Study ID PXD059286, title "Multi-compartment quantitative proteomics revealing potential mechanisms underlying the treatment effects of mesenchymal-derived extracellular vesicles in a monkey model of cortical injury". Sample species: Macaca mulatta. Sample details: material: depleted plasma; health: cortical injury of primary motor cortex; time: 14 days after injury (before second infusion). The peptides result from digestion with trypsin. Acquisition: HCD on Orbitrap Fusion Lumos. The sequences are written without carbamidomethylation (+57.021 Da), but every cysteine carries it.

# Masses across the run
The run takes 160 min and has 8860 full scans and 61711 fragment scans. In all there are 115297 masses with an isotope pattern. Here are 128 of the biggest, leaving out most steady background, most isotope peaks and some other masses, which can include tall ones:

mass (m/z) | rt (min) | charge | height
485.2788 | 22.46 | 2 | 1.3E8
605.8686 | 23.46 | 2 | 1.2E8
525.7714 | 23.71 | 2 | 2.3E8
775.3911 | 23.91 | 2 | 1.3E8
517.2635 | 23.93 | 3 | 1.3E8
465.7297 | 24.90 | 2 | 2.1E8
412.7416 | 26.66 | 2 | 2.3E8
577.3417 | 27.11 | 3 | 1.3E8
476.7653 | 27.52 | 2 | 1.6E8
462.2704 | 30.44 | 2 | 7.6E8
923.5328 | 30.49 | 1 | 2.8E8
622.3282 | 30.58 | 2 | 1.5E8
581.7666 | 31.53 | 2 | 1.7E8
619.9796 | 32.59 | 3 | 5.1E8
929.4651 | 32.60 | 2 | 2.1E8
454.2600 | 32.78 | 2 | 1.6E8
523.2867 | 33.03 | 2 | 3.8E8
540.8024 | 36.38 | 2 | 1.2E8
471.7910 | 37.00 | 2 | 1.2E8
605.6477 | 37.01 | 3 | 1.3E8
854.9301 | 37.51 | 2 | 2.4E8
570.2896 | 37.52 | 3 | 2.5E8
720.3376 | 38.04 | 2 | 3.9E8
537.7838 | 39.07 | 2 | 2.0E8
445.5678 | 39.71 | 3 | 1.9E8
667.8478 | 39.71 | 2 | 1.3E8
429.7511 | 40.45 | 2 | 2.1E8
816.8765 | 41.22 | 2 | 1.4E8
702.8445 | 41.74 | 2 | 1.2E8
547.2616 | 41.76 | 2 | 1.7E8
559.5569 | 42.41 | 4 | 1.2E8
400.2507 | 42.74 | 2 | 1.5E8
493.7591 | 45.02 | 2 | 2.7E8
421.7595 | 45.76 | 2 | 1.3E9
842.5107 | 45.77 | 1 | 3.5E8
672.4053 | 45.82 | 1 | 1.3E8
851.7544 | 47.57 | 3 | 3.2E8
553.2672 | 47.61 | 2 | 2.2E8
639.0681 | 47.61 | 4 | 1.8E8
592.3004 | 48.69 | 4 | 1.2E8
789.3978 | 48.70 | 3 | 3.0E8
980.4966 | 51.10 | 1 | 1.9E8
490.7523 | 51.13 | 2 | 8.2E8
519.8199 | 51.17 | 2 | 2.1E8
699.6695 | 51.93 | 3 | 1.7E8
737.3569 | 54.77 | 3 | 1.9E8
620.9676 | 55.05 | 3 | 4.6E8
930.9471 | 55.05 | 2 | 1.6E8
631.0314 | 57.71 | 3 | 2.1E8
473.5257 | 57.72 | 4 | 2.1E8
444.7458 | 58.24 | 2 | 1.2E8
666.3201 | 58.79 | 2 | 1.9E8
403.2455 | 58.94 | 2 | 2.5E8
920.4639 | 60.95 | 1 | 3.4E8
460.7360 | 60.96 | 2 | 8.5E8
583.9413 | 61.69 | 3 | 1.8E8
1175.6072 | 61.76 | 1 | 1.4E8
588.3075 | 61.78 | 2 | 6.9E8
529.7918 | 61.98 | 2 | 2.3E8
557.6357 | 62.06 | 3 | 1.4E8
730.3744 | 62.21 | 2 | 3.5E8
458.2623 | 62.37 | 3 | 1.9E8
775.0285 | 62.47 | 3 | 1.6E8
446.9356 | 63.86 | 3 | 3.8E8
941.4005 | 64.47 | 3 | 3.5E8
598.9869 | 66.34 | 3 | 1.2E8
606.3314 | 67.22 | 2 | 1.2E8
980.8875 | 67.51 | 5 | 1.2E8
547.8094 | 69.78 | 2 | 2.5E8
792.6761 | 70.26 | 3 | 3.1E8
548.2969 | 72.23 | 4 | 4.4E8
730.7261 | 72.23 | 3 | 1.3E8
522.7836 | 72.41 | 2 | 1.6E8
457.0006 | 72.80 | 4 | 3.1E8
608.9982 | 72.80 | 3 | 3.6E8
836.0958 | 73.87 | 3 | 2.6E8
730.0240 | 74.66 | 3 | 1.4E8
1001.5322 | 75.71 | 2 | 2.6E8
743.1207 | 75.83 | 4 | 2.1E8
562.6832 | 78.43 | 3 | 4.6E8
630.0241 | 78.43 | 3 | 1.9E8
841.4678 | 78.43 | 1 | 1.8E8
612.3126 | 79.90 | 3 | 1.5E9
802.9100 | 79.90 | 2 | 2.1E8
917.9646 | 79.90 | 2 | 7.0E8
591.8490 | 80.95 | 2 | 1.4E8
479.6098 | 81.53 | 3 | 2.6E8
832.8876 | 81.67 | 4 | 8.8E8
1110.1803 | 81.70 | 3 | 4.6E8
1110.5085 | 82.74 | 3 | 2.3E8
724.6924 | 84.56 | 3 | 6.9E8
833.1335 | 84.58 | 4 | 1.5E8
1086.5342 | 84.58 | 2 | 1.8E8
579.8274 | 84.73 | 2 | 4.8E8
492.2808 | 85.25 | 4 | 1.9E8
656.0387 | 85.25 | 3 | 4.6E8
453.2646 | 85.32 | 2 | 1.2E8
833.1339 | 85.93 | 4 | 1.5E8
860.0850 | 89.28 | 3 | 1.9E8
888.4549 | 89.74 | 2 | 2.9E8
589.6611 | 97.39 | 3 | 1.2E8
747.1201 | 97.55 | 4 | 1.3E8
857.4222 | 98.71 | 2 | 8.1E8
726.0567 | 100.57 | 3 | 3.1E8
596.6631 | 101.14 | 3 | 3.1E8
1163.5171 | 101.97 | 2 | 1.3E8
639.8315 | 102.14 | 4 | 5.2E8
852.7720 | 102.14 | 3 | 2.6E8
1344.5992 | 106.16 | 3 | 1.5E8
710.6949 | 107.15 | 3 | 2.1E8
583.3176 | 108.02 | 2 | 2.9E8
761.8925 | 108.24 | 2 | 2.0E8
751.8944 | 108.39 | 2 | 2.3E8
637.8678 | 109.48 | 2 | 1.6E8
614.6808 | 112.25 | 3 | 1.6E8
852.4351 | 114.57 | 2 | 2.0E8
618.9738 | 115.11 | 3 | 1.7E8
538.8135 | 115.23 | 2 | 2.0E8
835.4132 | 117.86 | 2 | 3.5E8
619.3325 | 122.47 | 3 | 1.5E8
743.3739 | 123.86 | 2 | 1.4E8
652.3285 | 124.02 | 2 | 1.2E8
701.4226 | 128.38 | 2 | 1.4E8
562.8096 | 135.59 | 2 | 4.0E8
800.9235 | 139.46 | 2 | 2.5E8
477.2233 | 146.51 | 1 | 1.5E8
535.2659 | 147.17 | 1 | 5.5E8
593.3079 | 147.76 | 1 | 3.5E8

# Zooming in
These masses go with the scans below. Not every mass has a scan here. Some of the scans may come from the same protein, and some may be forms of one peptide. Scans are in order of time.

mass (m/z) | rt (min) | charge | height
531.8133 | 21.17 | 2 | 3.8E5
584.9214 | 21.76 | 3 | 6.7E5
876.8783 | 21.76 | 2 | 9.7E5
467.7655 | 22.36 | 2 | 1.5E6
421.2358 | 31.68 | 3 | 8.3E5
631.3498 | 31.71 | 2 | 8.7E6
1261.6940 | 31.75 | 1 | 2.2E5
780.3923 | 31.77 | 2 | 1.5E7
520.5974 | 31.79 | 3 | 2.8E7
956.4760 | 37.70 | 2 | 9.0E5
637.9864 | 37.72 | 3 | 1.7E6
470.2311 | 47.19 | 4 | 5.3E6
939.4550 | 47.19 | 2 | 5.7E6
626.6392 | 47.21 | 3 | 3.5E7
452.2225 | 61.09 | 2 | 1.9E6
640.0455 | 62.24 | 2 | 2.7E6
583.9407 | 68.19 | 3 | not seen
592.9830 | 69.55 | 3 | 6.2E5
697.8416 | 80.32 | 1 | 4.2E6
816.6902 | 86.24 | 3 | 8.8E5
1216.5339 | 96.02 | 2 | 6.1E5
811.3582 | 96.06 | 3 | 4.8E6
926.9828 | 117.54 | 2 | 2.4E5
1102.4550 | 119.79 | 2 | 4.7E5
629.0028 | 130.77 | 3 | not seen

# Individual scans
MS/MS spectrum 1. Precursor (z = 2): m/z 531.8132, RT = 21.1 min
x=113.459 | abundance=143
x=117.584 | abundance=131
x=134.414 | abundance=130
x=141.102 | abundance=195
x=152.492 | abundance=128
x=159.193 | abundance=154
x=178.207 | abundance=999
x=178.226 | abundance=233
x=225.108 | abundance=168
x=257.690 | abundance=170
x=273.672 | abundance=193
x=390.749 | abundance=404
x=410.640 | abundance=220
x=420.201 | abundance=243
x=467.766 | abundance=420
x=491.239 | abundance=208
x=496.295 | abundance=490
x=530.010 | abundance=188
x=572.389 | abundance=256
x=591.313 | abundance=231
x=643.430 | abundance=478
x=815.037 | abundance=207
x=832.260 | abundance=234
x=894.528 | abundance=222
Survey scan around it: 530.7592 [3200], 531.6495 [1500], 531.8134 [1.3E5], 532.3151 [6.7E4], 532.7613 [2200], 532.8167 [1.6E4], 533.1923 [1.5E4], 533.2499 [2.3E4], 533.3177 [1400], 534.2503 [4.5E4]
Rank 1: APNHAVVARK
Posterior probability: 0.99
Labelled peaks: 572.389 y5 | 643.430 y6 | 390.749 y7²⁺ | 894.528 y8 | 496.295 y9²⁺ | 420.201 b4 | 491.239 b5 | 141.102 a2

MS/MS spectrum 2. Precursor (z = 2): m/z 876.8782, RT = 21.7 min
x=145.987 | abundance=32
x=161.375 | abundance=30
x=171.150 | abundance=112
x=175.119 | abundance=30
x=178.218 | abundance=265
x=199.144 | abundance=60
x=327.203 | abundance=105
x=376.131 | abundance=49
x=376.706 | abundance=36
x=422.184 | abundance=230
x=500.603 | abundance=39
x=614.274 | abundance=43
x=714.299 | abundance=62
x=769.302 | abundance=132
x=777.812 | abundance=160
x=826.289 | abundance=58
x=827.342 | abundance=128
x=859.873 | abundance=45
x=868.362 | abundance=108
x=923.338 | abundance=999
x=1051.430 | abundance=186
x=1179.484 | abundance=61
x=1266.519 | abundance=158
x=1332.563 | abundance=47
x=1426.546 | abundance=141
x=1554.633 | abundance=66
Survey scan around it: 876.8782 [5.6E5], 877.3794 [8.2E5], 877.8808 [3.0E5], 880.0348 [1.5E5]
Rank 1: VVQCSQKPCEDSCR
Posterior probability: 0.99
Labelled peaks: 175.119 y1 | 422.184 y3 | 826.289 y6 | 923.338 y7 | 1051.430 y8 | 1179.484 y9 | 1266.519 y10 | 1426.546 y11 | 1554.633 y12 | 777.812 y12²⁺ | 827.342 y13²⁺ | 199.144 b2 | 327.203 b3 | 769.302 y12-NH3²⁺ | 171.150 a2 | 868.362 precursor-NH3²⁺ | 376.131 int QCS

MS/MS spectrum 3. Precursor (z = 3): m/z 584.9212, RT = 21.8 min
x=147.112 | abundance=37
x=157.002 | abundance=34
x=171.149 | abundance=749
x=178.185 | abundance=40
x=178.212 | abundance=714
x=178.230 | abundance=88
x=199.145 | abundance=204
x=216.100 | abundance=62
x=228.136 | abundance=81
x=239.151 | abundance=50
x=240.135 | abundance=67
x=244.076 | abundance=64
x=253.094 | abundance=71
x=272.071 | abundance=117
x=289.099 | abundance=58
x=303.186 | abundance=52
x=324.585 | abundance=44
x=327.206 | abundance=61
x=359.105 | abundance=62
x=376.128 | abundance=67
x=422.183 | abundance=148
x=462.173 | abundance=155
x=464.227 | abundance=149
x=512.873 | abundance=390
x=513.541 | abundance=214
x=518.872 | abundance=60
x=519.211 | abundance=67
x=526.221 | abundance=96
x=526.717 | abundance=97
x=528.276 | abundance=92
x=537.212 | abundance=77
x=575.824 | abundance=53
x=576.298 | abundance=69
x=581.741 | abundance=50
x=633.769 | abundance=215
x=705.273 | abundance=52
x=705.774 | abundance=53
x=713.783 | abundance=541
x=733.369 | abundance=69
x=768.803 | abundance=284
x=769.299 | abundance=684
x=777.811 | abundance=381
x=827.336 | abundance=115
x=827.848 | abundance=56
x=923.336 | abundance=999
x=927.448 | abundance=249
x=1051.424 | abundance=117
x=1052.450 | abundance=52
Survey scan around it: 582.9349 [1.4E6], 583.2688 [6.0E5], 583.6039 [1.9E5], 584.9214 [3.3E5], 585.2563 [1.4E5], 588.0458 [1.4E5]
Same neutral mass as scan 2, at another charge and at about the same time. The peaks in common include scan 2's b2, b3, y3, y7, y8, y12²⁺ and y13²⁺.
Rank 1: VVQCSQKPCEDSCR
Posterior probability: 0.99
Labelled peaks: 422.183 y3 | 537.212 y4 | 923.336 y7 | 462.173 y7²⁺ | 1051.424 y8 | 526.221 y8²⁺ | 633.769 y10²⁺ | 713.783 y11²⁺ | 777.811 y12²⁺ | 827.336 y13²⁺ | 199.145 b2 | 327.206 b3 | 581.741 y9-NH3²⁺ | 705.273 y11-NH3²⁺ | 768.803 y12-H2O²⁺ | 769.299 y12-NH3²⁺ | 171.149 a2 | 216.100 int SQ | 228.136 int VQ | 289.099 int QC | 376.128 int QCS | 705.774 y11-NH3²⁺ M+1

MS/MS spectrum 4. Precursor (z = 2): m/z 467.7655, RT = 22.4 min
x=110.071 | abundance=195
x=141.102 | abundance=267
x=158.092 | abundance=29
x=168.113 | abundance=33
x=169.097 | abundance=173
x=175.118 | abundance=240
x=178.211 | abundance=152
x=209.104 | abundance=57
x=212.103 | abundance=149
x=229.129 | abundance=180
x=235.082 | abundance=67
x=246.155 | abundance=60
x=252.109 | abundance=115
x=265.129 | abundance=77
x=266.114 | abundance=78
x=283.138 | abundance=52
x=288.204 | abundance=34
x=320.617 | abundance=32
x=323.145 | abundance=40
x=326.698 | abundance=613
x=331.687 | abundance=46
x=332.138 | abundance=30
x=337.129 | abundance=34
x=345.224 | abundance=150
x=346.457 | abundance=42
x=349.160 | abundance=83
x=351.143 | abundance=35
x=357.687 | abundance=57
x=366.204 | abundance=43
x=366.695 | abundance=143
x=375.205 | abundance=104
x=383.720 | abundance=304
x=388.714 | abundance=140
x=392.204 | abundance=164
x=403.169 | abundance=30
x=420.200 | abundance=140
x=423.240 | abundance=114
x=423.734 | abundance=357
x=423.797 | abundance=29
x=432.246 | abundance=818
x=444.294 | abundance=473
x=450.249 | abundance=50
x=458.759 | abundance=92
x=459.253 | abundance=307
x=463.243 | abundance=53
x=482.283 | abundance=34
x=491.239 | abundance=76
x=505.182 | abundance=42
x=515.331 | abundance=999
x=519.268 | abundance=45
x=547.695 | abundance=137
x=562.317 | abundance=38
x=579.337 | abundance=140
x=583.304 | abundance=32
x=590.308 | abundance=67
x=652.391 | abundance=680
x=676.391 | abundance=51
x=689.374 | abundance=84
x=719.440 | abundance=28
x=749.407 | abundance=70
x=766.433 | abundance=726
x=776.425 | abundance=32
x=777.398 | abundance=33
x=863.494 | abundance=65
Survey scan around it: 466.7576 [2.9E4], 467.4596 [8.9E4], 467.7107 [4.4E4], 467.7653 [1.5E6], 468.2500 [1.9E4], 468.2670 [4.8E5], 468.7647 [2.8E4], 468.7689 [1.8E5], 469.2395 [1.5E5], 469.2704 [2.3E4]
Relative to scan 1, this peptide measures about 128.10 Da lighter. Recurring here: that scan's b4 and b5. Moved by the same mass, divided by the ion's charge: scan 1's y5 to 444.294 (y4 here), y6 to 515.331 (y5 here), y7²⁺ to 326.698 (y6²⁺ here), y8 to 766.433 (y7 here), y9²⁺ to 432.246 (y8²⁺ here).
Rank 1: APNHAVVAR
Posterior probability: 0.99
Labelled peaks: 175.118 y1 | 246.155 y2 | 345.224 y3 | 444.294 y4 | 515.331 y5 | 652.391 y6 | 326.698 y6²⁺ | 766.433 y7 | 383.720 y7²⁺ | 863.494 y8 | 432.246 y8²⁺ | 169.097 b2 | 283.138 b3 | 420.200 b4 | 491.239 b5 | 590.308 b6 | 689.374 b7 | 158.092 y1-NH3 | 229.129 y2-NH3 | 749.407 y7-NH3 | 375.205 y7-NH3²⁺ | 423.734 y8-NH3²⁺ | 265.129 b3-H2O | 266.114 b3-NH3 | 403.169 b4-NH3 | 141.102 a2 | 392.204 a4 | 463.243 a5 | 458.759 precursor-H2O²⁺ | 459.253 precursor-NH3²⁺ | 209.104 int HA | 212.103 int PN | 252.109 int NH | 323.145 int NHA | 349.160 int PNH | 519.268 int PNHAV | 110.071 immonium H

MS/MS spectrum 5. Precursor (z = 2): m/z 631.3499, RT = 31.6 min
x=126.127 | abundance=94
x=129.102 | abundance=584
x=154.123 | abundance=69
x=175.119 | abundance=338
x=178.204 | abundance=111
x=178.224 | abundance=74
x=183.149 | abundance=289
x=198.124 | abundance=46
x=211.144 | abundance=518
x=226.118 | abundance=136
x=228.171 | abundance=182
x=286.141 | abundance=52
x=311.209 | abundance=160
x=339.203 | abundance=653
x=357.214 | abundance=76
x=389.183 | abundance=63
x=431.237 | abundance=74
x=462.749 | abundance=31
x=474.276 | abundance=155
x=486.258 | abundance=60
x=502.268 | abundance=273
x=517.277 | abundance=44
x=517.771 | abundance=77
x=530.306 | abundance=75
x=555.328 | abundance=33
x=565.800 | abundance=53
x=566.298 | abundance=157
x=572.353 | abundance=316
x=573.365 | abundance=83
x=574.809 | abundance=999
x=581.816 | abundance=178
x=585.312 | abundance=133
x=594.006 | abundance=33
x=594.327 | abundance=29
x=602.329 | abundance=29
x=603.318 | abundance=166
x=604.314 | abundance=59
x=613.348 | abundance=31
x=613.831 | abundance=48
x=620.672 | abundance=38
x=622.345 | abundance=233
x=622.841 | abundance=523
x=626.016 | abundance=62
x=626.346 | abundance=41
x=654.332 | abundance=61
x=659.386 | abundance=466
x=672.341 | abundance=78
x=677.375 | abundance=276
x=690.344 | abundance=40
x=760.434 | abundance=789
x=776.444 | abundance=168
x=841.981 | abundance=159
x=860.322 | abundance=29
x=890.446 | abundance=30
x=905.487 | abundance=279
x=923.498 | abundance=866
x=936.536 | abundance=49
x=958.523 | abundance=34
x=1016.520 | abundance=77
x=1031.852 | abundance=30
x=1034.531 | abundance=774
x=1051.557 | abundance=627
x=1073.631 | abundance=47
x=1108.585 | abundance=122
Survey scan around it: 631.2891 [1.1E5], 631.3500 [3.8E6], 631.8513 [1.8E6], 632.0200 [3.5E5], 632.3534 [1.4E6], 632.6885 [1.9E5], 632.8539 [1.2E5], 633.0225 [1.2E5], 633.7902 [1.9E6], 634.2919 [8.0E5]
Rank 1: VKEEVFVQQR
Posterior probability: 0.99
Labelled peaks: 175.119 y1 | 431.237 y3 | 530.306 y4 | 677.375 y5 | 776.444 y6 | 905.487 y7 | 1034.531 y8 | 517.771 y8²⁺ | 581.816 y9²⁺ | 228.171 b2 | 357.214 b3 | 486.258 b4 | 1016.520 y8-H2O | 211.144 b2-NH3 | 339.203 b3-H2O | 622.345 precursor-H2O²⁺ | 622.841 precursor-NH3²⁺ | 474.276 int VFVQ

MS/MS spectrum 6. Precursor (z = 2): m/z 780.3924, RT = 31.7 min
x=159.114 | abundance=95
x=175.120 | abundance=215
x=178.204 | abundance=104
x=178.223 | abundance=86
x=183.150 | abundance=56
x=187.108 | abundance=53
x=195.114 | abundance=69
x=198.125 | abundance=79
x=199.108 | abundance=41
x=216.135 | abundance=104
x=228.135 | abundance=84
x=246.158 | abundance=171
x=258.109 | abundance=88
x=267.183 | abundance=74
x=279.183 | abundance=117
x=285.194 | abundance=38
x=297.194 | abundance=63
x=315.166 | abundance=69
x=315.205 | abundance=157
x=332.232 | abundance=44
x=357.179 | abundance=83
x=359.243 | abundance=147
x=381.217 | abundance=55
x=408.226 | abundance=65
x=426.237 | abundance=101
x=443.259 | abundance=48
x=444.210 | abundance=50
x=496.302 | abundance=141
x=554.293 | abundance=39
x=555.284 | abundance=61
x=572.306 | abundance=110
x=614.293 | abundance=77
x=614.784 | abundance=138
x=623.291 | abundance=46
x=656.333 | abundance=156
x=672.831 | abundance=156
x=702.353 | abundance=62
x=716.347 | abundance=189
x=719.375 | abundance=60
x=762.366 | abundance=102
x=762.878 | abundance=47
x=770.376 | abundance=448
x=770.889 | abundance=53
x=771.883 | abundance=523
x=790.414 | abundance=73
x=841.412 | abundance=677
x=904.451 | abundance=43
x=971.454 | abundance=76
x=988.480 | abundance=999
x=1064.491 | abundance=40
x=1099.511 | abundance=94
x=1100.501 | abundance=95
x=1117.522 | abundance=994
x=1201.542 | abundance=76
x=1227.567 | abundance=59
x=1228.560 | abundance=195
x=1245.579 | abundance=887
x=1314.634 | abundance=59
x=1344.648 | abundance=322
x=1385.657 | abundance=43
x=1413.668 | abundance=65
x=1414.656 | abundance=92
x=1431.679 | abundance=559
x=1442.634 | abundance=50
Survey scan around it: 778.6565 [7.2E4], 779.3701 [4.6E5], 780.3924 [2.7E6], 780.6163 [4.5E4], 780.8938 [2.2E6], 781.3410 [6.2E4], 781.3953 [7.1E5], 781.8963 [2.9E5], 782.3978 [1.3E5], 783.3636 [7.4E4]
Rank 1: KSVQEFANCHLAR
Posterior probability: 0.99
Labelled peaks: 175.120 y1 | 246.158 y2 | 359.243 y3 | 496.302 y4 | 656.333 y5 | 770.376 y6 | 841.412 y7 | 988.480 y8 | 1117.522 y9 | 1245.579 y10 | 623.291 y10²⁺ | 1344.648 y11 | 672.831 y11²⁺ | 1431.679 y12 | 716.347 y12²⁺ | 216.135 b2 | 315.205 b3 | 443.259 b4 | 572.306 b5 | 719.375 b6 | 790.414 b7 | 904.451 b8 | 1064.491 b9 | 1201.542 b10 | 1314.634 b11 | 1385.657 b12 | 971.454 y8-NH3 | 1099.511 y9-H2O | 1100.501 y9-NH3 | 1227.567 y10-H2O | 1228.560 y10-NH3 | 614.293 y10-H2O²⁺ | 614.784 y10-NH3²⁺ | 1413.668 y12-H2O | 1414.656 y12-NH3 | 198.125 b2-H2O | 199.108 b2-NH3 | 297.194 b3-H2O | 426.237 b4-NH3 | 554.293 b5-H2O | 555.284 b5-NH3 | 702.353 b6-NH3 | 771.883 precursor-NH3²⁺ | 159.114 int SV-CO | 187.108 int SV | 228.135 int VQ | 258.109 int QE | 315.166 int SVQ | 357.179 int VQE | 444.210 int SVQE

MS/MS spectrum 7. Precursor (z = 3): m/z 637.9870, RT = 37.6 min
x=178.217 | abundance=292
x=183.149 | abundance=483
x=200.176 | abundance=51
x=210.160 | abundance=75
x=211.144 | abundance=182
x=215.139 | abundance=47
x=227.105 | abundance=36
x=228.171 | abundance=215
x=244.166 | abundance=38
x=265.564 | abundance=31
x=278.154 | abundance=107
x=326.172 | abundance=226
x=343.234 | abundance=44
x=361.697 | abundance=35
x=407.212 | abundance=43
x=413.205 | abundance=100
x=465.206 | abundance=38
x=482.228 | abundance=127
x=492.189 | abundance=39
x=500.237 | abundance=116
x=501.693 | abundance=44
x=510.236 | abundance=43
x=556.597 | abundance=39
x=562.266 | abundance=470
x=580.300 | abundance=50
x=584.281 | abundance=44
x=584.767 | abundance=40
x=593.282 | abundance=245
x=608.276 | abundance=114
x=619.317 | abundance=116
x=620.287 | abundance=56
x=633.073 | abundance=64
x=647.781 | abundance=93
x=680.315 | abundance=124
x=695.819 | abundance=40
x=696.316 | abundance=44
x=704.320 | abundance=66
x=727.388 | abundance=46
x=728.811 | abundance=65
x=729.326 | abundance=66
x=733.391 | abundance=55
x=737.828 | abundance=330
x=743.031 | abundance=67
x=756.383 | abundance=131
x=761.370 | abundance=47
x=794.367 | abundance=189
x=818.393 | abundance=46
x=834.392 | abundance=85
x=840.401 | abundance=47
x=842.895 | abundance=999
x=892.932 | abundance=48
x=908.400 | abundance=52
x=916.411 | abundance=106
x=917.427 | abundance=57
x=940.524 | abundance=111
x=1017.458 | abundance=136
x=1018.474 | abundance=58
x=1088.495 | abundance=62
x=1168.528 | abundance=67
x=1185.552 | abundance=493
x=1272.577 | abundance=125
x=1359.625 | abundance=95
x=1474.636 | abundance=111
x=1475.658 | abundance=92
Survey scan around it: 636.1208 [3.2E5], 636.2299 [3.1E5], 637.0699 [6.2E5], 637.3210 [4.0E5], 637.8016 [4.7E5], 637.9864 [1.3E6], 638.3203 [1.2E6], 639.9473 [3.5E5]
Rank 1: KVPLDSSPATCHNNLMK
Posterior probability: 0.99
Labelled peaks: 278.154 y2 | 619.317 y5 | 756.383 y6 | 916.411 y7 | 1017.458 y8 | 1088.495 y9 | 1185.552 y10 | 593.282 y10²⁺ | 1272.577 y11 | 1359.625 y12 | 680.315 y12²⁺ | 1474.636 y13 | 737.828 y13²⁺ | 794.367 y14²⁺ | 842.895 y15²⁺ | 562.266 y15³⁺ | 228.171 b2 | 727.388 b7 | 761.370 b14²⁺ | 500.237 y8-H2O²⁺ | 1168.528 y10-NH3 | 584.281 y10-H2O²⁺ | 584.767 y10-NH3²⁺ | 728.811 y13-H2O²⁺ | 834.392 y15-NH3²⁺ | 210.160 b2-H2O | 211.144 b2-NH3 | 695.819 b13-NH3²⁺ | 200.176 a2 | 326.172 int PLD | 413.205 int PLDS | 696.316 b13-NH3²⁺ M+1

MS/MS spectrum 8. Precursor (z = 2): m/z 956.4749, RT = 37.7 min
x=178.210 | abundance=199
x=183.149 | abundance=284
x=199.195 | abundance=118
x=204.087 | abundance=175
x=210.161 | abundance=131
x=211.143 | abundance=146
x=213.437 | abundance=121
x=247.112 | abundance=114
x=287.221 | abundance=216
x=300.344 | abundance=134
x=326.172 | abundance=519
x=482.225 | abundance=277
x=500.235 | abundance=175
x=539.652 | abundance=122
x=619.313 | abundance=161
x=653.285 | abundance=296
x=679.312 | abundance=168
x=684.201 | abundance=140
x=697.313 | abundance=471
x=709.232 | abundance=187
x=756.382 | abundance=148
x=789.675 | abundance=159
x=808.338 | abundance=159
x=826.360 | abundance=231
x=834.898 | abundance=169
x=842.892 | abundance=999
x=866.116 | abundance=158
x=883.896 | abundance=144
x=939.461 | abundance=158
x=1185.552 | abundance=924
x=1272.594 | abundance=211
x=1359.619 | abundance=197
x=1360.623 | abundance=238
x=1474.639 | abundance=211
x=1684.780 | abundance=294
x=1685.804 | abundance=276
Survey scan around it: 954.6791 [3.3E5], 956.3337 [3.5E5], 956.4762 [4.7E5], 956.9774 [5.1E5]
Same neutral mass as scan 7, in a different charge state and at about the same time. The peaks in common include scan 7's y6, y10, y11, y12, y13 and y15²⁺.
Rank 1: KVPLDSSPATCHNNLMK
Posterior probability: 0.90
Labelled peaks: 756.382 y6 | 1185.552 y10 | 1272.594 y11 | 1359.619 y12 | 1474.639 y13 | 1684.780 y15 | 842.892 y15²⁺ | 500.235 y8-H2O²⁺ | 210.161 b2-H2O | 211.143 b2-NH3 | 326.172 int PLD | 1360.623 y12 M+1

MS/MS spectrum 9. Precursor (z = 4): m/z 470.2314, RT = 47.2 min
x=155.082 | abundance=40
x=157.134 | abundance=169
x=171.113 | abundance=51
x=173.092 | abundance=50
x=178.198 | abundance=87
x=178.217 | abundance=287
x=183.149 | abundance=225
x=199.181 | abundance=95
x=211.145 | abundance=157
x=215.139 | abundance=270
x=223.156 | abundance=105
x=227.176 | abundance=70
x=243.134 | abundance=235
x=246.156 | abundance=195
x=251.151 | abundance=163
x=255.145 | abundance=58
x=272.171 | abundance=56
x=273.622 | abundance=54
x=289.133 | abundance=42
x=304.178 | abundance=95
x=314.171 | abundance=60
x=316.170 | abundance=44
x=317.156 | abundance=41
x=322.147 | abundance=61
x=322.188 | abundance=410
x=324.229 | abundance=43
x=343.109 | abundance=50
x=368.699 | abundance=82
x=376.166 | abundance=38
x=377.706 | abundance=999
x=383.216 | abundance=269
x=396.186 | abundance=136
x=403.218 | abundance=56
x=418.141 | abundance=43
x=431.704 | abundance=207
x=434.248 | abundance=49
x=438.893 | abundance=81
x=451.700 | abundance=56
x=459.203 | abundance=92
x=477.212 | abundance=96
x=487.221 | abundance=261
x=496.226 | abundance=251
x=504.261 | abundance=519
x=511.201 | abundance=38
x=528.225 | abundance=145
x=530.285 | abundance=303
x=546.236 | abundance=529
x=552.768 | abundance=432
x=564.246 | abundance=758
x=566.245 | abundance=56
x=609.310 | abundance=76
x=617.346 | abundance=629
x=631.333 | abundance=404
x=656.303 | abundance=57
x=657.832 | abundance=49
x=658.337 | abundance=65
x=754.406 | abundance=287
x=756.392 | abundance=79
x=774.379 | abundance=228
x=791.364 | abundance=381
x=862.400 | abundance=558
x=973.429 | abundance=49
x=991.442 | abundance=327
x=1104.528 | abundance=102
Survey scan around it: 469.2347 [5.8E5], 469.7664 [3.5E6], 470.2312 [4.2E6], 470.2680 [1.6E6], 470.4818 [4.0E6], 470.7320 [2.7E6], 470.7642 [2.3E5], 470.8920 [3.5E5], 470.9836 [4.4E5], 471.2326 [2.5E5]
Rank 1: KCSTSPLLEACTFHRA
Posterior probability: 0.99
Labelled peaks: 246.156 y2 | 383.216 y3 | 530.285 y4 | 631.333 y5 | 316.170 y5²⁺ | 791.364 y6 | 396.186 y6²⁺ | 862.400 y7 | 431.704 y7²⁺ | 991.442 y8 | 496.226 y8²⁺ | 1104.528 y9 | 552.768 y9²⁺ | 609.310 y10²⁺ | 657.832 y11²⁺ | 438.893 y11³⁺ | 289.133 b2 | 376.166 b3 | 477.212 b4 | 564.246 b5 | 774.379 b7 | 973.429 y8-H2O | 487.221 y8-H2O²⁺ | 459.203 b4-H2O | 546.236 b5-H2O | 273.622 b5-H2O²⁺ | 322.147 b6-H2O²⁺ | 183.149 int PL-CO | 199.181 int LL-CO | 211.145 int PL | 215.139 int LE-CO | 227.176 int LL | 243.134 int LE | 314.171 int LEA | 324.229 int PLL | 658.337 y11²⁺ M+1
Probable co-eluting peptide: AIHLTMPR/2 at m/z 469.77, with 272.171 y2 | 322.188 b3 | 504.261 y4 | 617.346 y5 | 754.406 y6

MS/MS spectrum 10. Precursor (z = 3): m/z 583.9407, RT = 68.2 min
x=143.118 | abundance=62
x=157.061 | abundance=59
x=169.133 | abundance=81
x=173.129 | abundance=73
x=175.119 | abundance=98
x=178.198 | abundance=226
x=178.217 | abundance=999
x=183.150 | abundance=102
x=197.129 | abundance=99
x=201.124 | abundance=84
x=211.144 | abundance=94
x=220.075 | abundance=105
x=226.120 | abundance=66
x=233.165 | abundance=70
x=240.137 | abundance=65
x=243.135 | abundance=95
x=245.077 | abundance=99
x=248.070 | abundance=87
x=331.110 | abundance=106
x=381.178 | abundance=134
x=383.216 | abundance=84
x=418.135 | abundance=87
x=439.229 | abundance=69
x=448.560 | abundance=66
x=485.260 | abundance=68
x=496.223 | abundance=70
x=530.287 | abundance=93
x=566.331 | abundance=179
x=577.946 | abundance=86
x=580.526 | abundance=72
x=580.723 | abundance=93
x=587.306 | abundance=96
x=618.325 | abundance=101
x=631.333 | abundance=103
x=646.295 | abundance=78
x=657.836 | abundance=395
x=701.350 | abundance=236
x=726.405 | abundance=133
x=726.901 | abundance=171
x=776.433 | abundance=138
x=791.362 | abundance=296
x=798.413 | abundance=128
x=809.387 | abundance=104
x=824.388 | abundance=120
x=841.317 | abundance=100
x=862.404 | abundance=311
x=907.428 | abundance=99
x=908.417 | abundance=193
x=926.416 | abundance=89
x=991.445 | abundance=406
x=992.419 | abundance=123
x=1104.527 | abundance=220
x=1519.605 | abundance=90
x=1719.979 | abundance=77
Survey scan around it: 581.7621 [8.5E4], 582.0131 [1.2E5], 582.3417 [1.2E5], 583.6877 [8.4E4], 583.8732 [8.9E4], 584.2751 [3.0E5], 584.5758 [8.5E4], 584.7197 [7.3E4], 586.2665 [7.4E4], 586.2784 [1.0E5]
Against scan 9, this peptide measures about 128.10 Da lighter. Shared peaks include that scan's y4, y5, y6, y7, y8, y8²⁺, y9 and y11²⁺. Shifted by that mass: scan 9's b3 to 248.070 (b2 here), b7 to 646.295 (b6 here).
Rank 1: CSTSPLLEACTFHRA
Posterior probability: 0.99
Labelled peaks: 383.216 y3 | 530.287 y4 | 631.333 y5 | 791.362 y6 | 862.404 y7 | 991.445 y8 | 496.223 y8²⁺ | 1104.527 y9 | 657.836 y11²⁺ | 701.350 y12²⁺ | 248.070 b2 | 646.295 b6 | 331.110 b3-H2O | 418.135 b4-H2O | 220.075 a2

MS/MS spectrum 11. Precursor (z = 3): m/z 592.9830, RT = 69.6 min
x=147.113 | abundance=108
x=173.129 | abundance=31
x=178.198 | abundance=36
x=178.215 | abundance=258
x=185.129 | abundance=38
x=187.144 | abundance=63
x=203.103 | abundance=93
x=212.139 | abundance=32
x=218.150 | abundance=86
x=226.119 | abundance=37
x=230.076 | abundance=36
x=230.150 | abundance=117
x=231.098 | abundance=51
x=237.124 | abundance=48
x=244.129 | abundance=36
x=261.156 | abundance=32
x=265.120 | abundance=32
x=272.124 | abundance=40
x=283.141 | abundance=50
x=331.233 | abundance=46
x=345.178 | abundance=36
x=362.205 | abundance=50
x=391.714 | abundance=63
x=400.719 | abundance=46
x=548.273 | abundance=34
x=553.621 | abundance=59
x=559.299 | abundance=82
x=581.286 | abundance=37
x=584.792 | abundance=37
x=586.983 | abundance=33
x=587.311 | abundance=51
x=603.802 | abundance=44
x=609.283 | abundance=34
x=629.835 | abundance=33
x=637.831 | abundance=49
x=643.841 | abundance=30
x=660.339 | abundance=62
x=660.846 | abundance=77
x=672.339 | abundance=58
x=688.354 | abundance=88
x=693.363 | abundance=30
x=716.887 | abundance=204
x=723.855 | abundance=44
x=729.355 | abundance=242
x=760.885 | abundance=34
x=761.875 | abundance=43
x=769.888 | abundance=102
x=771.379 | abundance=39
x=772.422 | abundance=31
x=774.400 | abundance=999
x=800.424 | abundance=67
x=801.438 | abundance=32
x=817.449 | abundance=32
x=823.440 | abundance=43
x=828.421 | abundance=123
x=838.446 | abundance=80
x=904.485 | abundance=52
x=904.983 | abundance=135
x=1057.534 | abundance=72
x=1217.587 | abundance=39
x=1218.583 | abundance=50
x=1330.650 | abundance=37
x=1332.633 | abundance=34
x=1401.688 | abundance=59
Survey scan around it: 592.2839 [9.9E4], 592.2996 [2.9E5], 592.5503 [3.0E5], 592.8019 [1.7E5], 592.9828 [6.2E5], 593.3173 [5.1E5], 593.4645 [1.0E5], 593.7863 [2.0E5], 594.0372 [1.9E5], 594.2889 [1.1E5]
Rank 1: TKDLLFRDD(-h2o)TVCLAK
Posterior probability: 0.35
Close rivals: TKDLLFRD(-h2o)DTVCLAK [0.30]; TKDLLFRDDT(-h2o)VCLAK [0.25]
The peaks do not settle the modification site.
Labelled peaks under the best match: 147.113 y1 | 218.150 y2 | 331.233 y3 | 603.802 y10²⁺ | 660.339 y11²⁺ | 716.887 y12²⁺ | 774.400 y13²⁺ | 838.446 y14²⁺ | 559.299 y14³⁺ | 230.150 b2 | 345.178 b3 | 643.841 b11²⁺ | 723.855 b12²⁺ | 771.379 y7-NH3 | 212.139 b2-H2O | 586.983 precursor-H2O³⁺ | 587.311 precursor-NH3³⁺ | 185.129 int LA | 244.129 int KD | 660.846 y11²⁺ M+1

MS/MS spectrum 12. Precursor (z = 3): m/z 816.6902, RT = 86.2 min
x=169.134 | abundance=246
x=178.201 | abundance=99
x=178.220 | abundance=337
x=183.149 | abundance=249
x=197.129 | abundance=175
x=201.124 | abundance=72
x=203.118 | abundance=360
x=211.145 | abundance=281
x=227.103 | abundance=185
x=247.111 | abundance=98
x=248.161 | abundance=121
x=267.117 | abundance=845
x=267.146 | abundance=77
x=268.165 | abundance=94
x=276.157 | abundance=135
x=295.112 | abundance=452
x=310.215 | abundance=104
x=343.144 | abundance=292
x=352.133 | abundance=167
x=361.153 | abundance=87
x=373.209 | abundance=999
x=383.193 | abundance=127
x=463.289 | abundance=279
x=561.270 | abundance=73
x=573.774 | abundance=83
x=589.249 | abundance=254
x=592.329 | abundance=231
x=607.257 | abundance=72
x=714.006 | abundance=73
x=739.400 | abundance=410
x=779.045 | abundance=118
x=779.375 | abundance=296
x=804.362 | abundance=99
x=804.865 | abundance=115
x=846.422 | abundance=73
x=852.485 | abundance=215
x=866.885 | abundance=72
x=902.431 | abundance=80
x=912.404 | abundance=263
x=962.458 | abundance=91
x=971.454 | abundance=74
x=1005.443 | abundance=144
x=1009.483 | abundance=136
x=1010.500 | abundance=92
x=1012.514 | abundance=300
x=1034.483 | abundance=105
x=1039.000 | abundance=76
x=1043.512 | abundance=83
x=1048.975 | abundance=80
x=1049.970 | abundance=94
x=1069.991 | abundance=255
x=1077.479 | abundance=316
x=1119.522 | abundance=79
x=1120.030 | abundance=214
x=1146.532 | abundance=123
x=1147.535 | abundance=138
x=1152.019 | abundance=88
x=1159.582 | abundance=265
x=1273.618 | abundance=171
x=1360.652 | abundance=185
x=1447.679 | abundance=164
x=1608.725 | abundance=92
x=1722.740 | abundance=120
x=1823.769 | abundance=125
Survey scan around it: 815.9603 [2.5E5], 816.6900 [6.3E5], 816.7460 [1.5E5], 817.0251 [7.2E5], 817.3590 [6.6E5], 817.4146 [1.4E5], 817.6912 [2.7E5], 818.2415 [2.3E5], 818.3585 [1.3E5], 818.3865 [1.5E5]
Rank 1: M(ox)FGSSVTDCSSNFCLFESKTK
Posterior probability: 0.99
Labelled peaks: 248.161 y2 | 463.289 y4 | 592.329 y5 | 739.400 y6 | 852.485 y7 | 1012.514 y8 | 1159.582 y9 | 1273.618 y10 | 1360.652 y11 | 1447.679 y12 | 804.362 y13²⁺ | 1722.740 y14 | 1823.769 y15 | 912.404 y15²⁺ | 1005.443 y17²⁺ | 1048.975 y18²⁺ | 1077.479 y19²⁺ | 295.112 b2 | 352.133 b3 | 561.270 b6-CH4SO | 607.257 b6-H2O | 267.117 a2 | 201.124 int VT | 804.865 y13²⁺ M+1

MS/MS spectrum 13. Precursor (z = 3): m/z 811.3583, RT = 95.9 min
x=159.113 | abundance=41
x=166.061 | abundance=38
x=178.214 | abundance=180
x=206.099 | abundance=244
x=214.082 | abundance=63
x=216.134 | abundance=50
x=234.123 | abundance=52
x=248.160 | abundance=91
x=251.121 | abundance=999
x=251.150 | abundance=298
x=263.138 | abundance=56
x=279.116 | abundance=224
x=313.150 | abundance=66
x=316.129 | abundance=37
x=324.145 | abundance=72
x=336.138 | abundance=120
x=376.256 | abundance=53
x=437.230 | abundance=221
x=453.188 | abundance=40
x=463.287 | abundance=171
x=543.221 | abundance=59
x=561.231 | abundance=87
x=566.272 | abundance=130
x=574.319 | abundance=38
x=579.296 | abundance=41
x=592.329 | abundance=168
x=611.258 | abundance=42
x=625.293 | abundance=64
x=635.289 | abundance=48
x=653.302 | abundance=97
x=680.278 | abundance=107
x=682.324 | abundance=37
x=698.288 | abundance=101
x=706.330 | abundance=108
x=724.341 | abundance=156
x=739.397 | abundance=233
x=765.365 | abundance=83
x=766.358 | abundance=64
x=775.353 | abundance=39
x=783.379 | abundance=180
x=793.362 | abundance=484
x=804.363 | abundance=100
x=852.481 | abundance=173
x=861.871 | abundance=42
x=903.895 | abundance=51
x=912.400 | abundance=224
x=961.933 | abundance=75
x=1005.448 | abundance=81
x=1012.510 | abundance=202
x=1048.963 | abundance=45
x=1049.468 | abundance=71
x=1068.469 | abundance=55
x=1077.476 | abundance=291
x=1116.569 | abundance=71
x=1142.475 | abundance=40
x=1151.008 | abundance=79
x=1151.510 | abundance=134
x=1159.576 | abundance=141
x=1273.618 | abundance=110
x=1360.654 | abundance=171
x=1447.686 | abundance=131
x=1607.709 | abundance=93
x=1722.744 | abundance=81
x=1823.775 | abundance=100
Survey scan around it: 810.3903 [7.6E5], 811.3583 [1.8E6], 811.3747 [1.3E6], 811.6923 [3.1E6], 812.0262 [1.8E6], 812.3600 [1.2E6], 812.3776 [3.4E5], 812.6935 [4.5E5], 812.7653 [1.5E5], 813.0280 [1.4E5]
Relative to scan 12, this peptide measures about 16.00 Da lighter. The peaks in common include that scan's y12, y13²⁺, y14, y15, y15²⁺, y17²⁺, y18²⁺ and y19²⁺. Moved by the same mass: that scan's b2 to 279.116, b3 to 336.138.
Rank 1: MFGSSVTDCSSNFCLFESKTK
Posterior probability: 0.99
Labelled peaks: 248.160 y2 | 376.256 y3 | 463.287 y4 | 592.329 y5 | 739.397 y6 | 852.481 y7 | 1012.510 y8 | 1159.576 y9 | 1273.618 y10 | 1360.654 y11 | 1447.686 y12 | 724.341 y12²⁺ | 1607.709 y13 | 804.363 y13²⁺ | 1722.744 y14 | 861.871 y14²⁺ | 1823.775 y15 | 912.400 y15²⁺ | 961.933 y16²⁺ | 1005.448 y17²⁺ | 1048.963 y18²⁺ | 1077.476 y19²⁺ | 1151.008 y20²⁺ | 279.116 b2 | 336.138 b3 | 574.319 y5-H2O | 1068.469 y19-H2O²⁺ | 251.121 a2 | 216.134 int SK | 1049.468 y18²⁺ M+1 | 1151.510 y20²⁺ M+1

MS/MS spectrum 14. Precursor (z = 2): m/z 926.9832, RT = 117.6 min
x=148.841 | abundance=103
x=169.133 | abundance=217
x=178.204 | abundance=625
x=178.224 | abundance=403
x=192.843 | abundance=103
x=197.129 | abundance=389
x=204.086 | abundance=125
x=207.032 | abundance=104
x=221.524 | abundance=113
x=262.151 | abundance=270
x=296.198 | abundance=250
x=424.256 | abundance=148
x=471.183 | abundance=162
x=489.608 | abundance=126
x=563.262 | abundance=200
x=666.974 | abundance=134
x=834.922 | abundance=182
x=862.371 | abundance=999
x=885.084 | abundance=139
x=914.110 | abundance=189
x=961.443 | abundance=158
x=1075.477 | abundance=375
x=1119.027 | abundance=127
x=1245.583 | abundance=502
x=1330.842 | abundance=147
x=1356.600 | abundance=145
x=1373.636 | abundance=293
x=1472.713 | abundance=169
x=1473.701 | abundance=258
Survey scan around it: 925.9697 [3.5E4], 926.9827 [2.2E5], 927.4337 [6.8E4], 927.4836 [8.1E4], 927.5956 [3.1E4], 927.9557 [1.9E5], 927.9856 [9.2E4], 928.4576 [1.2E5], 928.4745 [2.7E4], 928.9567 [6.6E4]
Rank 1: AIPVVQGLNVPSDWDSR
Posterior probability: 0.99
Labelled peaks: 262.151 y2 | 563.262 y4 | 862.371 y7 | 961.443 y8 | 1075.477 y9 | 1245.583 y11 | 1373.636 y12 | 1472.713 y13 | 834.922 y15²⁺ | 1356.600 y12-NH3 | 169.133 int PV-CO | 197.129 int PV | 296.198 int PVV | 424.256 int PVVQ

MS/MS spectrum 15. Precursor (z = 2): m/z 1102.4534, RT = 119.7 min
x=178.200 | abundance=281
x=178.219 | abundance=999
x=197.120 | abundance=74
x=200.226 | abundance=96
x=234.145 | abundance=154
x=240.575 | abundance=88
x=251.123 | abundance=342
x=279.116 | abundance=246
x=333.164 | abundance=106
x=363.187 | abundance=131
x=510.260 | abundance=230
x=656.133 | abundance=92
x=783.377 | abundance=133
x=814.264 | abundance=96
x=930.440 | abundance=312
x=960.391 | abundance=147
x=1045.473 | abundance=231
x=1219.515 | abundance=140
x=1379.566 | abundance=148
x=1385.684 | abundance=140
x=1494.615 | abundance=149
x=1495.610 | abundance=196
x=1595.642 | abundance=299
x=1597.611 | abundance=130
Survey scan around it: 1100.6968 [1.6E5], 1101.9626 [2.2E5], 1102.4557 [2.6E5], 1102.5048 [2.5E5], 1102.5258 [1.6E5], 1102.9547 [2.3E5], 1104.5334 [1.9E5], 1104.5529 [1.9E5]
Against scan 13, this peptide measures about 228.16 Da lighter. The peaks in common include scan 13's b2. Moved by the same mass: scan 13's y10 to 1045.473 (y8 here), y12 to 1219.515 (y10 here), y13 to 1379.566 (y11 here), y14 to 1494.615 (y12 here), y15 to 1595.642 (y13 here).
Rank 1: MFGSSVTDCSSN(deam)FCLFESK
Posterior probability: 0.98
Labelled peaks: 234.145 y2 | 363.187 y3 | 510.260 y4 | 783.377 y6 | 930.440 y7 | 1045.473 y8 | 1219.515 y10 | 1379.566 y11 | 1494.615 y12 | 1595.642 y13 | 279.116 b2 | 251.123 a2 | 1495.610 y12 M+1

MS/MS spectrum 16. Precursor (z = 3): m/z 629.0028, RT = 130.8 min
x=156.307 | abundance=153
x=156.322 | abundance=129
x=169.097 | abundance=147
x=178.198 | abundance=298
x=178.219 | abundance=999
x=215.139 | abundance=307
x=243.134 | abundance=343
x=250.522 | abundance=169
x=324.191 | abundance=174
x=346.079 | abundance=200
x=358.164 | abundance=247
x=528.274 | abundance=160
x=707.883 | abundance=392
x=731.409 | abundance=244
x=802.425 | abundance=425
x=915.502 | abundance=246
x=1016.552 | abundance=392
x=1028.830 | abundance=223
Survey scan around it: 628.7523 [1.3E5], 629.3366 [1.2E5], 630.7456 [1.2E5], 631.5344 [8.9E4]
Rank 1: IEDLPAMVTLGNSFLHK
Posterior probability: 0.90
Labelled peaks: 802.425 y7 | 915.502 y8 | 1016.552 y9 | 707.883 y13²⁺ | 243.134 b2 | 358.164 b3 | 215.139 a2 | 169.097 int PA

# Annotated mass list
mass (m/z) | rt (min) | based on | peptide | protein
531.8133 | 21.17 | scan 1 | APNHAVVARK | Serotransferrin (A0A5K1UJL3)
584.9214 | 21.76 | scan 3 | VVQCSQKPCEDSCR | VWF
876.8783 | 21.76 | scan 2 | VVQCSQKPCEDSCR | VWF
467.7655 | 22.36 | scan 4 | APNHAVVAR | Serotransferrin (A0A5K1UJL3)
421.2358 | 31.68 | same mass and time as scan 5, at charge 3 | VKEEVFVQQR | VWF
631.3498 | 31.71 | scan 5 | VKEEVFVQQR | VWF
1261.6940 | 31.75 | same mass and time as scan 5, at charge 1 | VKEEVFVQQR | VWF
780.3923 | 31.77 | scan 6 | KSVQEFANCHLAR | Serotransferrin (A0A5K1UJL3)
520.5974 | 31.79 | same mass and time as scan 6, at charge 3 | KSVQEFANCHLAR | Serotransferrin (A0A5K1UJL3)
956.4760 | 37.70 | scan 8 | KVPLDSSPATCHNNLMK | VWF
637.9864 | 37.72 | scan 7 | KVPLDSSPATCHNNLMK | VWF
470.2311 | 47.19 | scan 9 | KCSTSPLLEACTFHRA | Serotransferrin (A0A5K1UJL3)
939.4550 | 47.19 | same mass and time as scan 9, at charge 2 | KCSTSPLLEACTFHRA | Serotransferrin (A0A5K1UJL3)
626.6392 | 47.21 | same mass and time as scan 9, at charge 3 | KCSTSPLLEACTFHRA | Serotransferrin (A0A5K1UJL3)
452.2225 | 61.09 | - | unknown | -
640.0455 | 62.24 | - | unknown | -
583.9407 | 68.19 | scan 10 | CSTSPLLEACTFHRA | Serotransferrin (A0A5K1UJL3)
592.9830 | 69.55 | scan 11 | TKDLLFRDD(-h2o)TVCLAK (site uncertain) | Serotransferrin (A0A5K1UJL3)
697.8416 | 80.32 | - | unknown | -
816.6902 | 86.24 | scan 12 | M(ox)FGSSVTDCSSNFCLFESKTK | Serotransferrin (A0A5K1UJL3)
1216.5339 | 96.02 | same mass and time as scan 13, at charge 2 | MFGSSVTDCSSNFCLFESKTK | Serotransferrin (A0A5K1UJL3)
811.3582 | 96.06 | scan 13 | MFGSSVTDCSSNFCLFESKTK | Serotransferrin (A0A5K1UJL3)
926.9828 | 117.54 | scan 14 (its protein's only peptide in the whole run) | AIPVVQGLNVPSDWDSR | SPP1 (rests on one peptide)
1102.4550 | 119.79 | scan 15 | MFGSSVTDCSSN(deam)FCLFESK | Serotransferrin (A0A5K1UJL3)
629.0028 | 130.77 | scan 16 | IEDLPAMVTLGNSFLHK | a variant or close relative of VWF

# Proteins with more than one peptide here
- Scans 1, 4, 6, 9, 10, 11, 12, 13 and 15: 8 peptides of Serotransferrin (TF, A0A5K1UJL3). These scans cover residues 588-610, 626-659 and 683-698 of its 698 residues.
- Scans 2, 3, 5, 7, 8 and 16: 4 peptides of von Willebrand factor (VWF, F5XVB6) or of its close relatives.